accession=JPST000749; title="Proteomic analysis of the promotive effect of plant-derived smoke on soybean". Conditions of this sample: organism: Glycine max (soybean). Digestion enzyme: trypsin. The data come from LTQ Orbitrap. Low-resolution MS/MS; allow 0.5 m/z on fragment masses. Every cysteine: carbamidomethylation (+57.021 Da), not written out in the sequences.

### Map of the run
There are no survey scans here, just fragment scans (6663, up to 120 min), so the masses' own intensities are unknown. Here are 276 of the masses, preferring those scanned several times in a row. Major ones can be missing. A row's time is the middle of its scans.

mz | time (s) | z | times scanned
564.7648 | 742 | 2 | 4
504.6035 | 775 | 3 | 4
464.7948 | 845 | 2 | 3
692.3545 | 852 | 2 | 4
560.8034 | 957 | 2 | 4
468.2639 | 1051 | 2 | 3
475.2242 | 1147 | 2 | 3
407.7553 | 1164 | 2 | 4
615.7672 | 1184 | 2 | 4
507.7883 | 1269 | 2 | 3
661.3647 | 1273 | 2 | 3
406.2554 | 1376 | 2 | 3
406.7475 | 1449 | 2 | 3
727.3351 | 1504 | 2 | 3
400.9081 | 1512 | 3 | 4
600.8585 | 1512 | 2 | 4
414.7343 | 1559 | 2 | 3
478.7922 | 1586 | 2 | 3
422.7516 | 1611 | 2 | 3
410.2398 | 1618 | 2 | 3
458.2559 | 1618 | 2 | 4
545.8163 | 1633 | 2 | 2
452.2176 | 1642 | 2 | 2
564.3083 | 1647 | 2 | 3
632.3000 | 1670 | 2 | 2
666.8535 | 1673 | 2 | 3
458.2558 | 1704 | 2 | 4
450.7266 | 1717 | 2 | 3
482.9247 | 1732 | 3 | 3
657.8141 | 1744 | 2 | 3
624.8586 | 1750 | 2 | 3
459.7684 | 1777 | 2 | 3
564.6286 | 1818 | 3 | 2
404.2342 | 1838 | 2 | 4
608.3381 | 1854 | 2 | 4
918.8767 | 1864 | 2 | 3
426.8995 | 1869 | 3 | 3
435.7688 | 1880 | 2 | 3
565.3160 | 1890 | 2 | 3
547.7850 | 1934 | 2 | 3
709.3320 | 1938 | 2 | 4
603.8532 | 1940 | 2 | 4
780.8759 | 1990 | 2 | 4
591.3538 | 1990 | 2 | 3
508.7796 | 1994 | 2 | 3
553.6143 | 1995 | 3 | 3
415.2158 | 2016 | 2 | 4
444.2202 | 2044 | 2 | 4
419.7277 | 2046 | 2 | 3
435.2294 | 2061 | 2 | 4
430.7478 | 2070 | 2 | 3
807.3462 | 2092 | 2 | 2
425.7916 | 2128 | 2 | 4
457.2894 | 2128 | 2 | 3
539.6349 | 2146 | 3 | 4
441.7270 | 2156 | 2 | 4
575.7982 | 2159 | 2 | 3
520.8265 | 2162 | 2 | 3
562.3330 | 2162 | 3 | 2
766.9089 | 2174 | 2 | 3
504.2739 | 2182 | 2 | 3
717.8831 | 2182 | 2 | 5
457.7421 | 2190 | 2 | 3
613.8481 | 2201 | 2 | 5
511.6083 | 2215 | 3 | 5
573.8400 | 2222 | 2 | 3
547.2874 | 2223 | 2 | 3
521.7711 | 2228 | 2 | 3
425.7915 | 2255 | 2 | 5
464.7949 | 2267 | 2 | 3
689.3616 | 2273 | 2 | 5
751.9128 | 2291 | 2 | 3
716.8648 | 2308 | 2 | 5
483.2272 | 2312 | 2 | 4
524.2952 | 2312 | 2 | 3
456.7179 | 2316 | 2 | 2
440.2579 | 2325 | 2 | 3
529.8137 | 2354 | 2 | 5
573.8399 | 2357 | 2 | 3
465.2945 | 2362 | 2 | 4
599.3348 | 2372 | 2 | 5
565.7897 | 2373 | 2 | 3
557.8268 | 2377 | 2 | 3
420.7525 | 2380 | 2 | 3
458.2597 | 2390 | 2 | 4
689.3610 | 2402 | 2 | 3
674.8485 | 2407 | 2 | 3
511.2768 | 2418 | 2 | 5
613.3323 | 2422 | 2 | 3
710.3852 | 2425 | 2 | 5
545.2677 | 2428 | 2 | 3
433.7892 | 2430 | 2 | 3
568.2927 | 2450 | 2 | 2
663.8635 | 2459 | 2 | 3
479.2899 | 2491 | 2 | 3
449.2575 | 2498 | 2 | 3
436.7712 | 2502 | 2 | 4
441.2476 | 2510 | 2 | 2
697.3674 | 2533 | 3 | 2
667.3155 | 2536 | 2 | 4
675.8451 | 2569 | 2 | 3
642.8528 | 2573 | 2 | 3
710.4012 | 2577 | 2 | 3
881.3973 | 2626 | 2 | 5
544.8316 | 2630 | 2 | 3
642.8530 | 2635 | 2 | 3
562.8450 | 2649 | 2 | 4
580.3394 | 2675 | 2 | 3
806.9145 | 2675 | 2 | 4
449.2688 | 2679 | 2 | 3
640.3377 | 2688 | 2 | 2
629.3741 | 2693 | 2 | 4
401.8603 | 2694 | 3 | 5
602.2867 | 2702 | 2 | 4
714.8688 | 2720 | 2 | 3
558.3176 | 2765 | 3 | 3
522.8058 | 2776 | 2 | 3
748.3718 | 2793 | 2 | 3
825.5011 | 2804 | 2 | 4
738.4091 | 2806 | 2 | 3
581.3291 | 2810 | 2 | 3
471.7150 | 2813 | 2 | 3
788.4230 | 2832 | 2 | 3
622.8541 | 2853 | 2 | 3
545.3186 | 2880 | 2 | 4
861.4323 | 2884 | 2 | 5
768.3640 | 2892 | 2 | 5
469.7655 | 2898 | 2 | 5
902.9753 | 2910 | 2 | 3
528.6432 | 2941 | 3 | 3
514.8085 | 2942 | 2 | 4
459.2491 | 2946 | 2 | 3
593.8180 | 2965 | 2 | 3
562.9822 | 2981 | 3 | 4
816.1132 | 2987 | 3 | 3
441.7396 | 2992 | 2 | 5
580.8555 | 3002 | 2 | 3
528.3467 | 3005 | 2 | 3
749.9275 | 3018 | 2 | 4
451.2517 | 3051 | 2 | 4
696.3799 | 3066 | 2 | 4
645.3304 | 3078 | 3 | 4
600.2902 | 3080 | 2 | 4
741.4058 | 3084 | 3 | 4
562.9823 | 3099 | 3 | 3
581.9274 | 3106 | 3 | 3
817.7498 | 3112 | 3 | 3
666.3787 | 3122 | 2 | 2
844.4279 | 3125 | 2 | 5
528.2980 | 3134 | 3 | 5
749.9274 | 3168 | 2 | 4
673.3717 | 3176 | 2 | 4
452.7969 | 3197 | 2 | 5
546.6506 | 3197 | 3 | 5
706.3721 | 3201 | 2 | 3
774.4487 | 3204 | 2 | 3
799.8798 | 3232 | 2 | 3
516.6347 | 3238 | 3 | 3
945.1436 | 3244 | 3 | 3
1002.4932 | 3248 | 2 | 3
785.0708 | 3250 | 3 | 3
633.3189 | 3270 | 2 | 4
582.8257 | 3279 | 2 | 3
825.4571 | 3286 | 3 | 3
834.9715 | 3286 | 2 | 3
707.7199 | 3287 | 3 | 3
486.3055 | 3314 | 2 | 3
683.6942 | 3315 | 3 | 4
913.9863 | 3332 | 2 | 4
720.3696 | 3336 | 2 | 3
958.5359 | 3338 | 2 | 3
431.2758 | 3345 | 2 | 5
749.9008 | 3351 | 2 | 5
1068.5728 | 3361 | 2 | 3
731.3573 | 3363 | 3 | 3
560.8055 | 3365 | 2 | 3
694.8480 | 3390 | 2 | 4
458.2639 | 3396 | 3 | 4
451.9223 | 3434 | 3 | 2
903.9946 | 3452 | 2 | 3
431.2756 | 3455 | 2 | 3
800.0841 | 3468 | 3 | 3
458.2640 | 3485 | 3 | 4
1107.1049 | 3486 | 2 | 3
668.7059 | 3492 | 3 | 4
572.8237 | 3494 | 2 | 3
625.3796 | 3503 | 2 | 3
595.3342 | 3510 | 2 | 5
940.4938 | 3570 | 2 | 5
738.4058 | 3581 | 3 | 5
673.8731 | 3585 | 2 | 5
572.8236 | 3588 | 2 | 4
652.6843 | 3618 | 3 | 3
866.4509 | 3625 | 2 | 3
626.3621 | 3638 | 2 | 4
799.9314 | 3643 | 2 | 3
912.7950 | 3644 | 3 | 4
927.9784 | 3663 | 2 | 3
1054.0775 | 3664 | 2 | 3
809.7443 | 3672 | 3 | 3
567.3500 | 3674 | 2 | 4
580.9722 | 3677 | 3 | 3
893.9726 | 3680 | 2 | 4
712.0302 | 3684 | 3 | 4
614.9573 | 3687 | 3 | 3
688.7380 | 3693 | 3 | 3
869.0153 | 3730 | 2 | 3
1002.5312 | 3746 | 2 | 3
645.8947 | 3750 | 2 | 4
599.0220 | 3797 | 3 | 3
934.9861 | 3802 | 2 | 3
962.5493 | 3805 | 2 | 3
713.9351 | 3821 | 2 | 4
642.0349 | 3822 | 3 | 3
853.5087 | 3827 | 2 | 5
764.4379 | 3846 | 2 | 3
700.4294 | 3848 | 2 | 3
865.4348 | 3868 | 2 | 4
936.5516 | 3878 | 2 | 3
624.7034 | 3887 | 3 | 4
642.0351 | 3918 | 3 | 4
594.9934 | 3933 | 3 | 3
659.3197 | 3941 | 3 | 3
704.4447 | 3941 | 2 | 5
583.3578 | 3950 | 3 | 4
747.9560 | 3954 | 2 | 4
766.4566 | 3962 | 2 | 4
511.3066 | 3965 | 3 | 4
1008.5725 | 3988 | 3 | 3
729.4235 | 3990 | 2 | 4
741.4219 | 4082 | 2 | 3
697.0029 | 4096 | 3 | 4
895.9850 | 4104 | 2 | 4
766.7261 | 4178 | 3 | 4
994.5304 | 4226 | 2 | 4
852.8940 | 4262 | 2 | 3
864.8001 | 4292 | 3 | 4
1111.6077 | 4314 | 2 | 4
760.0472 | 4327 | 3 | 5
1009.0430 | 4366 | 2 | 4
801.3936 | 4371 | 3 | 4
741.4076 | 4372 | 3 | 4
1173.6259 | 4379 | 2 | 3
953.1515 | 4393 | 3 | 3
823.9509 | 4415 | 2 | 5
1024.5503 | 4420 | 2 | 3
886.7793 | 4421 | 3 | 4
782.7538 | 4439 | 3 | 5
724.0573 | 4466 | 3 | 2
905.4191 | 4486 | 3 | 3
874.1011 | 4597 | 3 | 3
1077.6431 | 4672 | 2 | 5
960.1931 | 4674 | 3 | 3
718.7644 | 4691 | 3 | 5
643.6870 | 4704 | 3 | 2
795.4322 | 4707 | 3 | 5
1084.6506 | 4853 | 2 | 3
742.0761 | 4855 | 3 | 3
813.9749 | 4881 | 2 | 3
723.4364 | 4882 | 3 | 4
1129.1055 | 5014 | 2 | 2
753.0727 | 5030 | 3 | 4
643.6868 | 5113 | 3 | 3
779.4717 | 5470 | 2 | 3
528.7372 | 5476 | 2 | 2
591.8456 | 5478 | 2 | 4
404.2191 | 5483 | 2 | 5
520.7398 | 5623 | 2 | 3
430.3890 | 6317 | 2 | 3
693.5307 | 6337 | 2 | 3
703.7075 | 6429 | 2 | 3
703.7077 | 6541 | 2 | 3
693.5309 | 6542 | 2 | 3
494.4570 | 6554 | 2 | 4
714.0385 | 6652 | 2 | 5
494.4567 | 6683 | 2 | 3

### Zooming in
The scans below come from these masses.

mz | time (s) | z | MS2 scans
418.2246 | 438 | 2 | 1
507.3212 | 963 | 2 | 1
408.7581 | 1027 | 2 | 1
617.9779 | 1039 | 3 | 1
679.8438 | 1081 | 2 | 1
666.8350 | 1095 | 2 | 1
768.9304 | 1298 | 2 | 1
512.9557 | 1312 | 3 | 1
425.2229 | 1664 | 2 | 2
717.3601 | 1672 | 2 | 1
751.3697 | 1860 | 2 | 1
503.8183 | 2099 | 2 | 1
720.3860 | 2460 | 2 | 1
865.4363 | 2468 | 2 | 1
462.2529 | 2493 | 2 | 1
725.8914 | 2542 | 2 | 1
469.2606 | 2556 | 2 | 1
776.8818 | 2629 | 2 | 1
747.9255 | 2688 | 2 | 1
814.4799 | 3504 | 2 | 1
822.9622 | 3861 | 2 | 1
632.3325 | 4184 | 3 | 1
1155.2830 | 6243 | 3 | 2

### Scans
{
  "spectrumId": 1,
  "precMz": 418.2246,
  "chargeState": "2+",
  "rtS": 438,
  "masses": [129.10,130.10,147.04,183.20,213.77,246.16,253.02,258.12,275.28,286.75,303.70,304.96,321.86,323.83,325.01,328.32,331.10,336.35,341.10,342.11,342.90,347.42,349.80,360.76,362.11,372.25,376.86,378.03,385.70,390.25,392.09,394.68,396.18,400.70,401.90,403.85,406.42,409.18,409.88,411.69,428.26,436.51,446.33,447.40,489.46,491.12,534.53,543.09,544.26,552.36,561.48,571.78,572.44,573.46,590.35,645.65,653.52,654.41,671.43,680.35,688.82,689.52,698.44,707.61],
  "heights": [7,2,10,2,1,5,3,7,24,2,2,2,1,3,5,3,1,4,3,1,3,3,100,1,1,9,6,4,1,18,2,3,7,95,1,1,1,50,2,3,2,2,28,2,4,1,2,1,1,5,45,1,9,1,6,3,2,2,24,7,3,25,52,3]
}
Interpreted peaks: 147.04 [y1 +K], 246.16 [y2 +V], 347.42 [y3 +T], 446.33 [y4 +V], 561.48 [y5 +D], 698.44 [y6 +H], 349.80 [y6(2+)], 275.28 [b2 +HH], 390.25 [b3 +D], 489.46 [b4 +V], 590.35 [b5 +T], 689.52 [b6 +V], 129.10 [y1-H2O], 372.25 [b3-H2O], 572.44 [b5-H2O], 671.43 [b6-H2O], 409.18 [precursor-H2O(2+)], 447.40 [y4 M+1], 573.46 [b5-H2O M+1]
Proposed peptide: HHDVTVK - very strong, 99%

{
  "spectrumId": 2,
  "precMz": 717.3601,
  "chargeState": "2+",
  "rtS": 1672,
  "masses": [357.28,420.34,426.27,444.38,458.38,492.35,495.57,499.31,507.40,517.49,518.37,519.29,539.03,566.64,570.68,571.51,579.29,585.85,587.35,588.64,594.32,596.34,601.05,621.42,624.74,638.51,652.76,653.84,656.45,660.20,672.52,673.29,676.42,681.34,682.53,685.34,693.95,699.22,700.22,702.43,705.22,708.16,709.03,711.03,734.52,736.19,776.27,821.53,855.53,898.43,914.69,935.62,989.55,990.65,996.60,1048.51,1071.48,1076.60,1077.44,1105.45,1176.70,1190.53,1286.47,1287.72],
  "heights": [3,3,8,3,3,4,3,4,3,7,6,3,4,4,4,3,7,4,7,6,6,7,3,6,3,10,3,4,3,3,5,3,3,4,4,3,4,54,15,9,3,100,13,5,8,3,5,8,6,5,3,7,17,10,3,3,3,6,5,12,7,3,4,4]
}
Interpreted peaks: 492.35 [y4], 579.29 [y5 +S], 821.53 [y7 +EI], 935.62 [y8 +N], 1048.51 [y9 +L], 1105.45 [y10 +G], 1176.70 [y11 +A], 638.51 [y12(2+) +V], 499.31 [b6], 855.53 [b9 +NEI], 1071.48 [b11 +SE], 1287.72 [b13 +SE], 596.34 [b7-NH3], 708.16 [precursor-H2O(2+)]
Proposed peptide: SAVAGLNEISESEK - very strong, 98%

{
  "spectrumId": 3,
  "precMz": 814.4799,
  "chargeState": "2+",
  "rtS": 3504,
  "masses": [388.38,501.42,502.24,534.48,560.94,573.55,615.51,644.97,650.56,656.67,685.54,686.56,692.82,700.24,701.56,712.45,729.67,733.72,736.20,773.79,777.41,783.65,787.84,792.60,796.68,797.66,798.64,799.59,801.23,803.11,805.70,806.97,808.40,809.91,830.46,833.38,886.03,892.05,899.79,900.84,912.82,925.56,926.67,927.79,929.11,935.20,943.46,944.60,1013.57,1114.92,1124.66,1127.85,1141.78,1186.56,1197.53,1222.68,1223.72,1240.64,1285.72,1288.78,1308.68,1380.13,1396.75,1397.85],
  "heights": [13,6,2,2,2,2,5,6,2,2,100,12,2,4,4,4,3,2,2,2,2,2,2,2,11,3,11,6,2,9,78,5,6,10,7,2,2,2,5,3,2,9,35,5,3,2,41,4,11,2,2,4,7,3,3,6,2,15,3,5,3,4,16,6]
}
Interpreted peaks: 388.38 [y4], 501.42 [y5 +L], 685.54 [y7 +PS], 798.64 [y8 +L], 899.79 [y9 +T], 1013.57 [y10 +N], 1141.78 [y11 +Q], 1288.78 [y12 +F], 644.97 [y12(2+)], 615.51 [b5], 729.67 [b6 +N], 830.46 [b7 +T], 943.46 [b8 +L], 1127.85 [b10 +PS], 1240.64 [b11 +L], 1396.75 [b13 +GV], 1124.66 [y11-NH3], 712.45 [b6-NH3], 925.56 [b8-H2O], 926.67 [b8-NH3], 1222.68 [b11-H2O], 805.70 [precursor-H2O(2+)], 502.24 [y5 M+1], 686.56 [y7 M+1], 799.59 [y8 M+1], 900.84 [y9 M+1], 927.79 [b8-NH3 M+1], 944.60 [b8 M+1], 1397.85 [b13 M+1]
Proposed peptide: LLIFQNTLPSLGVGR - very strong, 99%

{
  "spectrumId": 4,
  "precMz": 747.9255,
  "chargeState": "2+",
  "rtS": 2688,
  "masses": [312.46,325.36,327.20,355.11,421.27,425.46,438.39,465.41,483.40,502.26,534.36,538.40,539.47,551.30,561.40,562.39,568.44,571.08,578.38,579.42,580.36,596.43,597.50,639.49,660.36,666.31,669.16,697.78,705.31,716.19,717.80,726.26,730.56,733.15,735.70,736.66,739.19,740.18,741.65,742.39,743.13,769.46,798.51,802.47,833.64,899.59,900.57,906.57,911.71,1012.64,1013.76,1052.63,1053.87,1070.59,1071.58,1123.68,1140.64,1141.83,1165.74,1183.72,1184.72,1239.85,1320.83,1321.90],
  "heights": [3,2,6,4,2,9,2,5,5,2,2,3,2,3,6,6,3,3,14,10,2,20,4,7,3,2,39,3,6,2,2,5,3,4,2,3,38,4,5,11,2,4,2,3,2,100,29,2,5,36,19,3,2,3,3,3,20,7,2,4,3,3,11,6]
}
Interpreted peaks: 425.46 [y3 +LHR], 538.40 [y4 +L], 639.49 [y5 +T], 802.47 [y6 +Y], 899.59 [y7 +P], 1012.64 [y8 +L], 1140.64 [y9 +Q], 571.08 [y9(2+)], 1239.85 [y10 +V], 669.16 [y11(2+) +P], 483.40 [b5], 596.43 [b6 +L], 1070.59 [b10], 1183.72 [b11 +L], 1320.83 [b12 +H], 1123.68 [y9-NH3], 465.41 [b5-H2O], 578.38 [b6-H2O], 1052.63 [b10-H2O], 1165.74 [b11-H2O], 327.20 [a4], 568.44 [a6], 739.19 [precursor-H2O(2+)], 597.50 [b6 M+1], 900.57 [y7 M+1], 1013.76 [y8 M+1], 1071.58 [b10 M+1], 1141.83 [y9 M+1], 1184.72 [b11 M+1], 1321.90 [b12 M+1]
Proposed peptide: TGPVQLPYTLLHR - very strong, 99%

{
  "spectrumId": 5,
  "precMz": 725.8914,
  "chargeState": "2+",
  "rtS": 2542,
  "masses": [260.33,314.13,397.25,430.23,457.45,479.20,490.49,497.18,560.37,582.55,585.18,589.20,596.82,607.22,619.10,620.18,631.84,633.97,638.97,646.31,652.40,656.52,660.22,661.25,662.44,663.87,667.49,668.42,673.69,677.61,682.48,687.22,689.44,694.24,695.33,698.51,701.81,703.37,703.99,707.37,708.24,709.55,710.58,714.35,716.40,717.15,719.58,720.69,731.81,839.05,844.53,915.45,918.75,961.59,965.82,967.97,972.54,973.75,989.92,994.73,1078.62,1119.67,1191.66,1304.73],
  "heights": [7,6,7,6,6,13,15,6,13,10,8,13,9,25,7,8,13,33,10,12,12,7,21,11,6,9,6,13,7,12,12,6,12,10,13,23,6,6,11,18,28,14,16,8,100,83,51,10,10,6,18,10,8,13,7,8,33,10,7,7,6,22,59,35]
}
Interpreted peaks: 260.33 [y2 +IK], 490.49 [y4 +MV], 716.40 [y6 +PE], 844.53 [y7 +K], 915.45 [y8 +A], 972.54 [y9 +G], 1119.67 [y10 +F], 560.37 [y10(2+)], 633.97 [y11(2+) +F], 677.61 [y12(2+) +S], 479.20 [b4], 607.22 [b6 +GA], 961.59 [b9 +KPE], 1191.66 [b11 +MV], 1304.73 [b12 +I], 698.51 [y6-H2O], 668.42 [y12-H2O(2+)], 314.13 [b3-H2O]
Proposed peptide: PSFFGAKPEMVIK - very strong, 99%

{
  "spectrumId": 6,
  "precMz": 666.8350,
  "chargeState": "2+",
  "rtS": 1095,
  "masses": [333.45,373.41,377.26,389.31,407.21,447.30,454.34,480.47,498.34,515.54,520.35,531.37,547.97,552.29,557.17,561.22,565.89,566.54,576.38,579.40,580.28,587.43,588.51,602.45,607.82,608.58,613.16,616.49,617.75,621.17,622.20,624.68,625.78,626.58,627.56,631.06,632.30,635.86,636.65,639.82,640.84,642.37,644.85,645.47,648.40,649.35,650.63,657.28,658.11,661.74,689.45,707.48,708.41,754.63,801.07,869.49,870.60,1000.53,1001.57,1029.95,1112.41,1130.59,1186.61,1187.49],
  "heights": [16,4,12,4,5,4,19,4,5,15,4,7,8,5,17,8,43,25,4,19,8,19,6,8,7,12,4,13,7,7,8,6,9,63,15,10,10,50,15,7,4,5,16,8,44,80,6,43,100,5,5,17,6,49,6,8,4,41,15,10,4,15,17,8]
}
Interpreted peaks: 333.45 [y2 +WK], 626.58 [y5 +PPV], 754.63 [y6 +K], 515.54 [y8(2+) +CD], 1130.59 [y9 +T], 565.89 [y9(2+)], 616.49 [y10(2+) +T], 579.40 [b5], 707.48 [b6 +K], 1000.53 [b9 +PPV], 1186.61 [b10 +W], 557.17 [y9-H2O(2+)], 561.22 [b5-H2O], 689.45 [b6-H2O], 658.11 [precursor-H2O(2+)], 580.28 [b5 M+1], 627.56 [y5 M+1], 708.41 [b6 M+1], 1001.57 [b9 M+1], 1187.49 [b10 M+1]
Proposed peptide: TTTCDKPPVWK - very strong, 99%

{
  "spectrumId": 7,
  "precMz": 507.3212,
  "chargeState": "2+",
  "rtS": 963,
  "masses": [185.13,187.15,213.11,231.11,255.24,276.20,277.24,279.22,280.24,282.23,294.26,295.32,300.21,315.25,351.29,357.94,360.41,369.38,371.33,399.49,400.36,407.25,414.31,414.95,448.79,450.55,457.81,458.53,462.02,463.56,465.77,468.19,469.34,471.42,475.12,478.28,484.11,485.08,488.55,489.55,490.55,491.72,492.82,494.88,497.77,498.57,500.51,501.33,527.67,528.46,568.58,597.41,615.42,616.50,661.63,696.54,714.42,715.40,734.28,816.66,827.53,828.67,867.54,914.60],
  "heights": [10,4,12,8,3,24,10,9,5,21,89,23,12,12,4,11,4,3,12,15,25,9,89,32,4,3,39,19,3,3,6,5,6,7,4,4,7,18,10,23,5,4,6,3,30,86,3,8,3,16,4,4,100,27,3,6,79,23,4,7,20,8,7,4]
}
Interpreted peaks: 400.36 [y4], 528.46 [y5 +K], 615.42 [y6 +S], 714.42 [y7 +V], 357.94 [y7(2+)], 827.53 [y8 +I], 414.31 [y8(2+)], 914.60 [y9 +S], 457.81 [y9(2+)], 187.15 [b2 +VS], 300.21 [b3 +I], 399.49 [b4 +V], 867.54 [b9], 696.54 [y7-H2O], 282.23 [b3-H2O], 468.19 [b5-H2O], 371.33 [a4], 498.57 [precursor-H2O(2+)], 616.50 [y6 M+1], 715.40 [y7 M+1], 828.67 [y8 M+1]
Proposed peptide: VSIVSKPGVK - very strong, 99%

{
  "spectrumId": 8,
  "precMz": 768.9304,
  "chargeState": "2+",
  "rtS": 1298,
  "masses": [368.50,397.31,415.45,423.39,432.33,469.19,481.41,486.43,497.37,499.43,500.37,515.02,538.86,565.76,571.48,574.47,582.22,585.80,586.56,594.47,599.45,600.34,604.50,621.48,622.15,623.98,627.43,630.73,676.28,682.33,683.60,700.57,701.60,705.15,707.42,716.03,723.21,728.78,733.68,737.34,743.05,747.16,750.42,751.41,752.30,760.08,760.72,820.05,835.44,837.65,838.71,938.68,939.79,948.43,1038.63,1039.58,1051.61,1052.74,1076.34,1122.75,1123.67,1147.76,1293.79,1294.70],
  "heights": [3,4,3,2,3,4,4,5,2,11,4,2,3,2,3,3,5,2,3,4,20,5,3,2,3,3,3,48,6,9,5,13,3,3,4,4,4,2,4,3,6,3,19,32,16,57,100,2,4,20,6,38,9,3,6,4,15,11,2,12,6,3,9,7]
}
Interpreted peaks: 499.43 [y5], 627.43 [y6 +K], 837.65 [y8 +PL], 938.68 [y9 +T], 1051.61 [y10 +I], 1122.75 [y11 +A], 630.73 [y12(2+) +H], 486.43 [b4], 599.45 [b5 +I], 700.57 [b6 +T], 1038.63 [b9 +PLK], 1293.79 [b12 +PSA], 481.41 [y5-H2O], 397.31 [b3-H2O], 469.19 [b4-NH3], 682.33 [b6-H2O], 571.48 [a5], 760.08 [precursor-H2O(2+)], 500.37 [y5 M+1], 600.34 [b5 M+1], 701.60 [b6 M+1], 838.71 [y8 M+1], 939.79 [y9 M+1], 1039.58 [b9 M+1], 1052.74 [y10 M+1], 1123.67 [y11 M+1], 1294.70 [b12 M+1]
Proposed peptide: YNHAITPLKPSAPK - very strong, 99%

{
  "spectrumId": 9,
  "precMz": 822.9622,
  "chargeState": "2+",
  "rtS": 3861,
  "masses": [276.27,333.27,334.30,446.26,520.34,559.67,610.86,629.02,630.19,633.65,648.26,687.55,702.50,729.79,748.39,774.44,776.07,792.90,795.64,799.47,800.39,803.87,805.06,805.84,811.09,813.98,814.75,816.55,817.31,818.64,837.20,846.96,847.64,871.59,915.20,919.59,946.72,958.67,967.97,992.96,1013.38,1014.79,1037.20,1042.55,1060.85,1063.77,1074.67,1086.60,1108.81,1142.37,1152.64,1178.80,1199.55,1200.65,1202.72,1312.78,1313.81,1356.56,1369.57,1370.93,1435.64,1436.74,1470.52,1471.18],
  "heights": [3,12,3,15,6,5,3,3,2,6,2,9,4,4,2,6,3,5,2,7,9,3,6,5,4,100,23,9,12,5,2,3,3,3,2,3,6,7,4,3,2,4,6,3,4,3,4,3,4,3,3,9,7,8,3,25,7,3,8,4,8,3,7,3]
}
Interpreted peaks: 276.27 [y2 +TR], 333.27 [y3 +G], 446.26 [y4 +L], 687.55 [y7 +GAL], 774.44 [y8 +S], 1202.72 [y12], 871.59 [b8], 958.67 [b9 +S], 1199.55 [b12 +GAL], 1312.78 [b13 +L], 1369.57 [b14 +G], 813.98 [precursor-H2O(2+)], 1313.81 [b13 M+1]
Proposed peptide: SLELVTDLSGALLGTR - very strong, 99%

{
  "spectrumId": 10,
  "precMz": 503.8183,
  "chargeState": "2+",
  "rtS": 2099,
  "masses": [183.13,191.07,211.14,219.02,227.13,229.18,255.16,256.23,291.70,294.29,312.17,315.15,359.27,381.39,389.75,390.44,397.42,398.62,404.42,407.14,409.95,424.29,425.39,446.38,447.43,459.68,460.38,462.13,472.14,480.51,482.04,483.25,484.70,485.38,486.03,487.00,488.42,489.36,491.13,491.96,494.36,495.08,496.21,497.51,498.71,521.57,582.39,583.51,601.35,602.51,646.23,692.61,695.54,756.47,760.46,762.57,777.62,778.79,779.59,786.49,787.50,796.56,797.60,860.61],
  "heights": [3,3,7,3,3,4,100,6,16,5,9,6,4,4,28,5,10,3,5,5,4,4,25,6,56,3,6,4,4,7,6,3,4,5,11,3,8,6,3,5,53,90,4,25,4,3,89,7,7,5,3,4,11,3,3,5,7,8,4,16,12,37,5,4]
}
Interpreted peaks: 315.15 [y3 +PAK], 485.38 [y5 +VA], 582.39 [y6 +P], 291.70 [y6(2+)], 695.54 [y7 +L], 796.56 [y8 +T], 447.43 [y9(2+) +P], 211.14 [b2 +LP], 312.17 [b3 +T], 425.39 [b4 +L], 692.61 [b7 +PVA], 860.61 [b9 +PA], 389.75 [y8-H2O(2+)], 294.29 [b3-H2O], 183.13 [a2], 397.42 [a4], 495.08 [precursor-H2O(2+)], 583.51 [y6 M+1], 797.60 [y8 M+1]
Proposed peptide: LPTLPVAPAK - very strong, 99%

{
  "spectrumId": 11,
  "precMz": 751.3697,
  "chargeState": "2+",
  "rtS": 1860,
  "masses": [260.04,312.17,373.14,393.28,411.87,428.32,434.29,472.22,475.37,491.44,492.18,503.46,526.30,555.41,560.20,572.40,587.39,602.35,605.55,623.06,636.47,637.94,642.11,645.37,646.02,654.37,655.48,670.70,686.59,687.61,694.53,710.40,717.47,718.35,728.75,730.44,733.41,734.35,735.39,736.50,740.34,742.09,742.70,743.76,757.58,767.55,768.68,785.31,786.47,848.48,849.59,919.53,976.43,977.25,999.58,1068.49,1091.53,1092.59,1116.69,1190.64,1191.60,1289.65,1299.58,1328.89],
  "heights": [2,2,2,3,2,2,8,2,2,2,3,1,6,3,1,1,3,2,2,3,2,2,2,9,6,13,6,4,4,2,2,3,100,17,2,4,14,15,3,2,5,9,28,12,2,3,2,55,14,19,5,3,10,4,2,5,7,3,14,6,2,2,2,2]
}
Interpreted peaks: 434.29 [y4], 717.47 [y7 +PGE], 848.48 [y8 +M], 919.53 [y9 +A], 976.43 [y10 +G], 1091.53 [y11 +D], 1190.64 [y12 +V], 1289.65 [y13 +V], 645.37 [y13(2+)], 312.17 [b3 +IVV], 526.30 [b5 +VD], 654.37 [b7 +GA], 785.31 [b8 +M], 1068.49 [b11 +PGE], 393.28 [b4-H2O], 767.55 [b8-H2O], 555.41 [a6], 742.70 [precursor-H2O(2+)], 655.48 [b7 M+1], 718.35 [y7 M+1], 786.47 [b8 M+1], 849.59 [y8 M+1], 977.25 [y10 M+1], 1092.59 [y11 M+1], 1191.60 [y12 M+1]
Proposed peptide: IVVVDGAMPGEGSDR - very strong, 99%

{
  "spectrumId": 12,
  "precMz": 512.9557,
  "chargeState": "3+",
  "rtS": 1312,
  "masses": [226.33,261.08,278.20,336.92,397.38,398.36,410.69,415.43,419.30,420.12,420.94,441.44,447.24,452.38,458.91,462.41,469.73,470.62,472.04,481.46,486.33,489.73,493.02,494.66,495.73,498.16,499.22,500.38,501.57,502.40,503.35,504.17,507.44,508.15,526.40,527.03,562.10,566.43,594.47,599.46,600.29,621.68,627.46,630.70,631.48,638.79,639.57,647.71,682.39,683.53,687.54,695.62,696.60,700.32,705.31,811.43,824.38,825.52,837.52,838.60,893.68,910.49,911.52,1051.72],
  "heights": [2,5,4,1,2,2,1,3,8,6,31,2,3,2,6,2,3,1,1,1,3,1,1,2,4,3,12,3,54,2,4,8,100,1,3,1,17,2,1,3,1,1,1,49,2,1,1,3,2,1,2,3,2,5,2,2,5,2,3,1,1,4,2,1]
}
The same neutral mass as scan 8, at another charge and at about the same time. Shared peaks include scan 8's b4, b5, b6, y5, y8 and y12(2+).
Interpreted peaks: 499.22 [y5], 837.52 [y8 +PLK], 419.30 [y8(2+)], 469.73 [y9(2+) +T], 526.40 [y10(2+) +I], 562.10 [y11(2+) +A], 630.70 [y12(2+) +H], 420.94 [y12(3+)], 278.20 [b2 +YN], 486.33 [b4 +HA], 599.46 [b5 +I], 700.32 [b6 +T], 910.49 [b8 +PL], 647.71 [b12(2+)], 261.08 [b2-NH3], 682.39 [b6-H2O], 500.38 [y5 M+1], 600.29 [b5 M+1], 683.53 [b6-H2O M+1], 838.60 [y8 M+1], 911.52 [b8 M+1]
Proposed peptide: YNHAITPLKPSAPK - very strong, 99%

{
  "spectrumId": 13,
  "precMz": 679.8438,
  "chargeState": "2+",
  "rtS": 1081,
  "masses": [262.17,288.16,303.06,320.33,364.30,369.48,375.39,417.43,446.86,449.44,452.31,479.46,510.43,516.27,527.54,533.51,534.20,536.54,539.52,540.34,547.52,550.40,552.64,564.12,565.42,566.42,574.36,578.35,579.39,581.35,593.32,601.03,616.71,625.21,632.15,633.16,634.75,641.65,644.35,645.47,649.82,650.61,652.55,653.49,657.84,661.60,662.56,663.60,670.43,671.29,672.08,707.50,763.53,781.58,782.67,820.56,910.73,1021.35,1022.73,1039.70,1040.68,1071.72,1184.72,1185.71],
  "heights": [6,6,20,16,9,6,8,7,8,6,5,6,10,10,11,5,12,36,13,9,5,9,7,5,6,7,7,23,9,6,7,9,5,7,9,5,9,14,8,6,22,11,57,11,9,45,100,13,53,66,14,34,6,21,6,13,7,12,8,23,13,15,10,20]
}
Interpreted peaks: 539.52 [y4], 652.55 [y5 +L], 781.58 [y6 +E], 910.73 [y7 +E], 1039.70 [y8 +E], 320.33 [b2 +YR], 449.44 [b3 +E], 578.35 [b4 +E], 707.50 [b5 +E], 820.56 [b6 +L], 479.46 [b7(2+) +H], 1071.72 [b8 +N], 536.54 [b8(2+)], 1184.72 [b9 +L], 763.53 [y6-H2O], 550.40 [a4], 671.29 [precursor-H2O(2+)], 579.39 [b4 M+1], 653.49 [y5 M+1], 782.67 [y6 M+1], 1040.68 [y8 M+1]
Proposed peptide: YREEELHNLR - very strong, 99%

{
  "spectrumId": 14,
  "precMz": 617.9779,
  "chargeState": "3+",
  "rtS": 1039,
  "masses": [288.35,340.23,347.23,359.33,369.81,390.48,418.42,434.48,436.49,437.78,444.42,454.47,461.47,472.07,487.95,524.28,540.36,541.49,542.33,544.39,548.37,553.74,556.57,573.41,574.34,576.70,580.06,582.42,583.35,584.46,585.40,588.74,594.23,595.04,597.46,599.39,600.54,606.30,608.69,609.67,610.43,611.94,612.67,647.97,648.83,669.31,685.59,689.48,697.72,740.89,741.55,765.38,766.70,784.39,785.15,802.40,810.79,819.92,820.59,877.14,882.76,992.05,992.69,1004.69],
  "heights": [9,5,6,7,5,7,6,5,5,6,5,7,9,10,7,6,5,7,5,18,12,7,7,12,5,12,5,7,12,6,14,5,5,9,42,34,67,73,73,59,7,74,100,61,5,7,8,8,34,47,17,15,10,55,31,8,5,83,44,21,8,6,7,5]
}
Interpreted peaks: 418.42 [y4], 765.38 [y7 +PSY], 461.47 [y8(2+) +R], 597.46 [y11(2+) +GSQ], 647.97 [y12(2+) +T], 697.72 [y13(2+) +V], 740.89 [y14(2+) +S], 784.39 [y15(2+) +S], 819.92 [y16(2+) +A], 877.14 [y17(2+) +N], 585.40 [y17(3+)], 544.39 [b11(2+)], 766.70 [b15(2+)], 540.36 [b6-H2O], 611.94 [precursor-H2O(3+)]
Proposed peptide: VNASSVTGSQRPSYPSSK - very strong, 99%

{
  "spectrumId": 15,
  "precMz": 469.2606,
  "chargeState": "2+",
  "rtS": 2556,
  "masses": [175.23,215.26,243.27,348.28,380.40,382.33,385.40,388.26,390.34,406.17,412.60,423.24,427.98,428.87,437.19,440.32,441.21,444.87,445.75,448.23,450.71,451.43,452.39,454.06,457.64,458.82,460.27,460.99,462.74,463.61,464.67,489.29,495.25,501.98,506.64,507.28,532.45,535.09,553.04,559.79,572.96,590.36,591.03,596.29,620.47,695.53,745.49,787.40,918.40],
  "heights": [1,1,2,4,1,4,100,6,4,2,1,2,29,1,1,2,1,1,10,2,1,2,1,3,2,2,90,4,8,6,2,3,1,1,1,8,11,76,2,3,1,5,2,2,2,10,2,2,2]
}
Interpreted peaks: 385.40 [y3 +PLR], 532.45 [y4 +F], 695.53 [y5 +Y], 348.28 [y5(2+)], 406.17 [b3 +ELY], 388.26 [b3-H2O], 745.49 [b6-H2O], 460.27 [precursor-H2O(2+)]
Proposed peptide: ELYFPLR - weak, 40%; EIYFPLR - weak, 40%; other - very weak, 20%
The I/L forms fit the peaks equally well.

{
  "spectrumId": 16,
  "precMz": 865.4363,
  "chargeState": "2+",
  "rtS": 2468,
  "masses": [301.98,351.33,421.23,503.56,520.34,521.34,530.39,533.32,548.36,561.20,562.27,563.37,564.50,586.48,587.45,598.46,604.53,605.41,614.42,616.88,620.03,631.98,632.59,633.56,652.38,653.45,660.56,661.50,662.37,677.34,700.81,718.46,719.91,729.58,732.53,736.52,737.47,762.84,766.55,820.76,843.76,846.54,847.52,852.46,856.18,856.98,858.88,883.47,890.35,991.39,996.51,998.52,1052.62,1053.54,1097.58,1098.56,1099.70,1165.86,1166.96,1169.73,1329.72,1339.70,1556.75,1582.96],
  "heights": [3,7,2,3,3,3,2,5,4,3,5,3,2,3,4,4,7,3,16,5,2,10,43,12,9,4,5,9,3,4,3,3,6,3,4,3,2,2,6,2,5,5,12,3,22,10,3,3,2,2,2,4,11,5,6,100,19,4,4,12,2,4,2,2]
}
Interpreted peaks: 732.53 [y6], 847.52 [y7 +D], 1098.56 [y10 +PPG], 1169.73 [y11 +A], 1339.70 [y13 +GL], 632.59 [b7], 729.58 [b8 +P], 883.47 [b10 +PG], 998.52 [b11 +D], 1097.58 [b12 +V], 661.50 [y13-H2O(2+)], 614.42 [b7-H2O], 533.32 [a6], 604.53 [a7], 856.18 [precursor-H2O(2+)], 1099.70 [y10 M+1]
Proposed peptide: GAYVGLAPPGDVGSWQR - very strong, 99%

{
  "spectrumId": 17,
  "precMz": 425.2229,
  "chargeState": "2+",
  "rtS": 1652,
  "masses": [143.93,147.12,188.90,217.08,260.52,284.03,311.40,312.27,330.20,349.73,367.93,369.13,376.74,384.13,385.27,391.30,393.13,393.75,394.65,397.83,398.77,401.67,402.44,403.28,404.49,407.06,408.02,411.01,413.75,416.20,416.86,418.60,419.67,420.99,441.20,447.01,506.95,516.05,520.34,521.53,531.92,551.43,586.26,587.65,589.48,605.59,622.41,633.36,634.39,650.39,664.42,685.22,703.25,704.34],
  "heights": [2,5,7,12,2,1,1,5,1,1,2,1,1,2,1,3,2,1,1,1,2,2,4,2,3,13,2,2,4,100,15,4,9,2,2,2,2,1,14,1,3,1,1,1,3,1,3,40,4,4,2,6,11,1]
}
Interpreted peaks: 147.12 [y1 +K], 391.30 [y3 +MI], 520.34 [y4 +E], 633.36 [y5 +L], 217.08 [b2 +DT], 703.25 [b6], 312.27 [b3-H2O], 416.20 [precursor-H2O(2+)], 521.53 [y4 M+1], 634.39 [y5 M+1], 704.34 [b6 M+1]
Proposed peptide: DTLEMIK - strong, 85%; other - very weak, 15%

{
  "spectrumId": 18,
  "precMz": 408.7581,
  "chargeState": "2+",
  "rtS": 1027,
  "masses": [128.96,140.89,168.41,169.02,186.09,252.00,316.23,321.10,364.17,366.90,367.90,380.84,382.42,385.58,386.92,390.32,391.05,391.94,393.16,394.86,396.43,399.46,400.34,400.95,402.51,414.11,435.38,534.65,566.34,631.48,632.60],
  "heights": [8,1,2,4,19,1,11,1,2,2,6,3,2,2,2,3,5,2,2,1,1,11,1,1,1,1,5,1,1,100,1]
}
Interpreted peaks: 435.38 [y3 +FIR], 631.48 [y5 +PV], 316.23 [y5(2+)], 186.09 [b2 +GK], 382.42 [b4 +PV], 169.02 [b2-NH3], 399.46 [precursor-H2O(2+)], 632.60 [y5 M+1]
Proposed peptide: GKPVFIR - weak, 60%; other - weak, 40%

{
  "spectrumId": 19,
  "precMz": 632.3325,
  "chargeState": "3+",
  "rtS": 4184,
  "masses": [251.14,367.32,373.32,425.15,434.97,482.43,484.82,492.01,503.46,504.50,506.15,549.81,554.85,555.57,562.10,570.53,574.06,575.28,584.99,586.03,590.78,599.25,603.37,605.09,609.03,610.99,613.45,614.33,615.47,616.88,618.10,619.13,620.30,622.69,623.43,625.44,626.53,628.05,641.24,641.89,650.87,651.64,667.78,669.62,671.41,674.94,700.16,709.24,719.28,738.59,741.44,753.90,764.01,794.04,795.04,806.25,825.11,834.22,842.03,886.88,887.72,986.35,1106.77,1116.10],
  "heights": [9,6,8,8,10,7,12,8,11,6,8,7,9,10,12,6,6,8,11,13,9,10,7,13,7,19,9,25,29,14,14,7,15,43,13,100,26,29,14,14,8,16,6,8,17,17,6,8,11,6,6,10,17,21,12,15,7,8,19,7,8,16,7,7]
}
Interpreted peaks: nothing assigned
Proposed peptide: unknown

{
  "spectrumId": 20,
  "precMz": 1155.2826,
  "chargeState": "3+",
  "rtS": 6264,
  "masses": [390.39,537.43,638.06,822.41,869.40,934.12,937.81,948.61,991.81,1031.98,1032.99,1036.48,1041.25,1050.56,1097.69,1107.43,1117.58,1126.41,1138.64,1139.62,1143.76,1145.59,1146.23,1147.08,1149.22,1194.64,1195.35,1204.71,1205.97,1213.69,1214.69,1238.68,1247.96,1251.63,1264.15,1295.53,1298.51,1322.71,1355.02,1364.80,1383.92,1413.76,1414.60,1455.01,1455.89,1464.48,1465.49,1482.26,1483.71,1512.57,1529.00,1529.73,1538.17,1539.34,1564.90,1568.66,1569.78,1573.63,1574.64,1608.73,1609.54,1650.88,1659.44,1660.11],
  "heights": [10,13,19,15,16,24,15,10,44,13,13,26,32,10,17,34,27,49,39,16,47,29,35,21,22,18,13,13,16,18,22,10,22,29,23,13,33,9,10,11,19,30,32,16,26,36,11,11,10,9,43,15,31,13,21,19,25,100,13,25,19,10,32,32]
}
Interpreted peaks: 390.39 [y4], 537.43 [y5 +F], 638.06 [y6 +T], 822.41 [y8 +AL], 1036.48 [y10 +VD], 1194.64 [y12 +SA], 1251.63 [y13 +G], 1364.80 [y14 +I], 1568.66 [y16 +GF], 934.12 [y19(2+) +QGL], 991.81 [y20(2+) +D], 1041.25 [y21(2+) +V], 1097.69 [y22(2+) +I], 1126.41 [y23(2+) +G], 1247.96 [y26(2+) +SVG], 1298.51 [y27(2+) +T], 1355.02 [y28(2+) +I], 869.40 [b8], 1213.69 [b12], 948.61 [b19(2+)], 1050.56 [b21(2+) +GF], 1214.69 [b25(2+)], 1264.15 [b26(2+) +V], 1413.76 [b29(2+) +DAL], 1464.48 [b30(2+) +T], 1538.17 [b31(2+) +F], 1573.63 [b32(2+) +A], 1608.73 [b33(2+) +A], 1659.44 [b34(2+) +T], 1031.98 [y21-H2O(2+)], 1145.59 [y24-H2O(2+)], 1238.68 [y26-H2O(2+)], 1138.64 [b11-H2O], 1529.00 [b31-H2O(2+)], 1107.43 [y11 or b22(2+)], 1569.78 [y32(2+) or a16], 1149.22 [precursor-H2O(3+)], 1139.62 [b11-H2O M+1]
Proposed peptide: NVLDINSITSVGGIVDQGLGFIGSAVDALTFAATK - very strong, 99%

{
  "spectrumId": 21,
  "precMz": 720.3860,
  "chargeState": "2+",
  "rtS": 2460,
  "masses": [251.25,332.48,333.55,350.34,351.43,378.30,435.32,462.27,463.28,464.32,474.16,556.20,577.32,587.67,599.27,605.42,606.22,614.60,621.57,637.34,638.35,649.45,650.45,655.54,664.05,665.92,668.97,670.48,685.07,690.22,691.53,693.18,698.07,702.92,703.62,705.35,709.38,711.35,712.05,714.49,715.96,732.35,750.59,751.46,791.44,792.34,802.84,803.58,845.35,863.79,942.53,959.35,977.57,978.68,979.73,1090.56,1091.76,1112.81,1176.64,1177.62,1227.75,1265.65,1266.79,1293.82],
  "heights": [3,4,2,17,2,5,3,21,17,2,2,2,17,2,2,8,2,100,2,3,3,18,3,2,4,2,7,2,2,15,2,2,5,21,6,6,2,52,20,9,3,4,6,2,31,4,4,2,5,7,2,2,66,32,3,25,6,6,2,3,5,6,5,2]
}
Interpreted peaks: 462.27 [y4], 577.32 [y5 +D], 690.22 [y6 +L], 791.44 [y7 +T], 977.57 [y8 +W], 1090.56 [y9 +L], 1227.75 [y10 +H], 614.60 [y10(2+)], 664.05 [y11(2+) +V], 350.34 [b3 +LVH], 649.45 [b5 +LW], 750.59 [b6 +T], 1265.65 [b11], 605.42 [y10-H2O(2+)], 732.35 [b6-H2O], 435.32 [a4], 711.35 [precursor-H2O(2+)], 351.43 [b3 M+1], 650.45 [b5 M+1], 751.46 [b6 M+1], 792.34 [y7 M+1], 1091.76 [y9 M+1], 1266.79 [b11 M+1]
Proposed peptide: LVHLWTLDSAER - very strong, 99%

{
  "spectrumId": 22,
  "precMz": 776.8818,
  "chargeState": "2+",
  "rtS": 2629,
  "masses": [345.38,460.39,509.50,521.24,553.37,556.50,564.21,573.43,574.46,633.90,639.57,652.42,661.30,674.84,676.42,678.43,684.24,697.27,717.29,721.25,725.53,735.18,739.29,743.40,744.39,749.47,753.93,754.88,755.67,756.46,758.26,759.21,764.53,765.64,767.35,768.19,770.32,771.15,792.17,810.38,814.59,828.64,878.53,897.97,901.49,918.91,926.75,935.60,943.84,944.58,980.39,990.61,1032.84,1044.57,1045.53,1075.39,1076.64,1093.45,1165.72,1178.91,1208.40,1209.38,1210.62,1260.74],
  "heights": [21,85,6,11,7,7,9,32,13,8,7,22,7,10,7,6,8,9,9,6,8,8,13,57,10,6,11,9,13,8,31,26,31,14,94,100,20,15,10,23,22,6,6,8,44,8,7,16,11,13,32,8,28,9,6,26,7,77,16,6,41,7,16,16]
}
Interpreted peaks: 345.38 [y3 +PTK], 460.39 [y4 +D], 573.43 [y5 +I], 743.40 [y7 +GI], 814.59 [y8 +A], 901.49 [y9 +S], 1032.84 [y10 +M], 1260.74 [y12 +DL], 521.24 [b4], 652.42 [b5 +M], 739.29 [b6 +S], 810.38 [b7 +A], 980.39 [b9 +GI], 1093.45 [b10 +I], 1208.40 [b11 +D], 556.50 [y5-NH3], 725.53 [y7-H2O], 721.25 [b6-H2O], 768.19 [precursor-H2O(2+)], 574.46 [y5 M+1], 744.39 [y7 M+1], 1209.38 [b11 M+1]
Proposed peptide: YEDLMSAGIIDPTK - very strong, 99%

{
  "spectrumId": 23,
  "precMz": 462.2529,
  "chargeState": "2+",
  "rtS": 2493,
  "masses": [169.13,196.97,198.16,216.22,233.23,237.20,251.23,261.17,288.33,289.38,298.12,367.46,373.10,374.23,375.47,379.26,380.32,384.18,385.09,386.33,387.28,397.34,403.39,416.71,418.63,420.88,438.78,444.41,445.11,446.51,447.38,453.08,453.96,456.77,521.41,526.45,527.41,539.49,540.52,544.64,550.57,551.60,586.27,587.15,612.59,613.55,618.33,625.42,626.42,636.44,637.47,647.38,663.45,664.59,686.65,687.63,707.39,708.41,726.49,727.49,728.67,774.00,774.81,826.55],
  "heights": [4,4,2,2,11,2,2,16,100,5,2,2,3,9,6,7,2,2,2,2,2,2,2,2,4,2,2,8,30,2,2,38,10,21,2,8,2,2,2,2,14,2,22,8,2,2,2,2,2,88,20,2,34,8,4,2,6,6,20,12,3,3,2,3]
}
Interpreted peaks: 288.33 [y2 +IR], 403.39 [y3 +D], 550.57 [y4 +F], 663.45 [y5 +I], 826.55 [y6 +Y], 261.17 [b2 +PY], 374.23 [b3 +I], 521.41 [b4 +F], 636.44 [b5 +D], 233.23 [a2], 453.08 [precursor-H2O(2+)], 551.60 [y4 M+1], 637.47 [b5 M+1], 664.59 [y5 M+1]
Proposed peptide: PYIFDIR - strong, 95%

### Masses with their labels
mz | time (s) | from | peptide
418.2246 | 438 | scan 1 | HHDVTVK
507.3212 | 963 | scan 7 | VSIVSKPGVK
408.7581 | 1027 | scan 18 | GKPVFIR (uncertain)
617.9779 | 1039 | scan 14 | VNASSVTGSQRPSYPSSK
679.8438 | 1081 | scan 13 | YREEELHNLR
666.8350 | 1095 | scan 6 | TTTCDKPPVWK
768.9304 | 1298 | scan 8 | YNHAITPLKPSAPK
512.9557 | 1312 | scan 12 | YNHAITPLKPSAPK
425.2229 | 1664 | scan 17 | DTLEMIK
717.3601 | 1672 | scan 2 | SAVAGLNEISESEK
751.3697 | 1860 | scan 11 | IVVVDGAMPGEGSDR
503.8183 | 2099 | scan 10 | LPTLPVAPAK
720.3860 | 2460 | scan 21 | LVHLWTLDSAER
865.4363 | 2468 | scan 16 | GAYVGLAPPGDVGSWQR
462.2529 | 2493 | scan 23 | PYIFDIR
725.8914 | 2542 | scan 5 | PSFFGAKPEMVIK
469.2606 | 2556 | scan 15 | ELYFPLR (I or L uncertain)
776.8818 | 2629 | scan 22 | YEDLMSAGIIDPTK
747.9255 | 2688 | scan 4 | TGPVQLPYTLLHR
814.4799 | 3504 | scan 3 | LLIFQNTLPSLGVGR
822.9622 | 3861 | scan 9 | SLELVTDLSGALLGTR
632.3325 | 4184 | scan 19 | unknown
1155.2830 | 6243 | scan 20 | NVLDINSITSVGGIVDQGLGFIGSAVDALTFAATK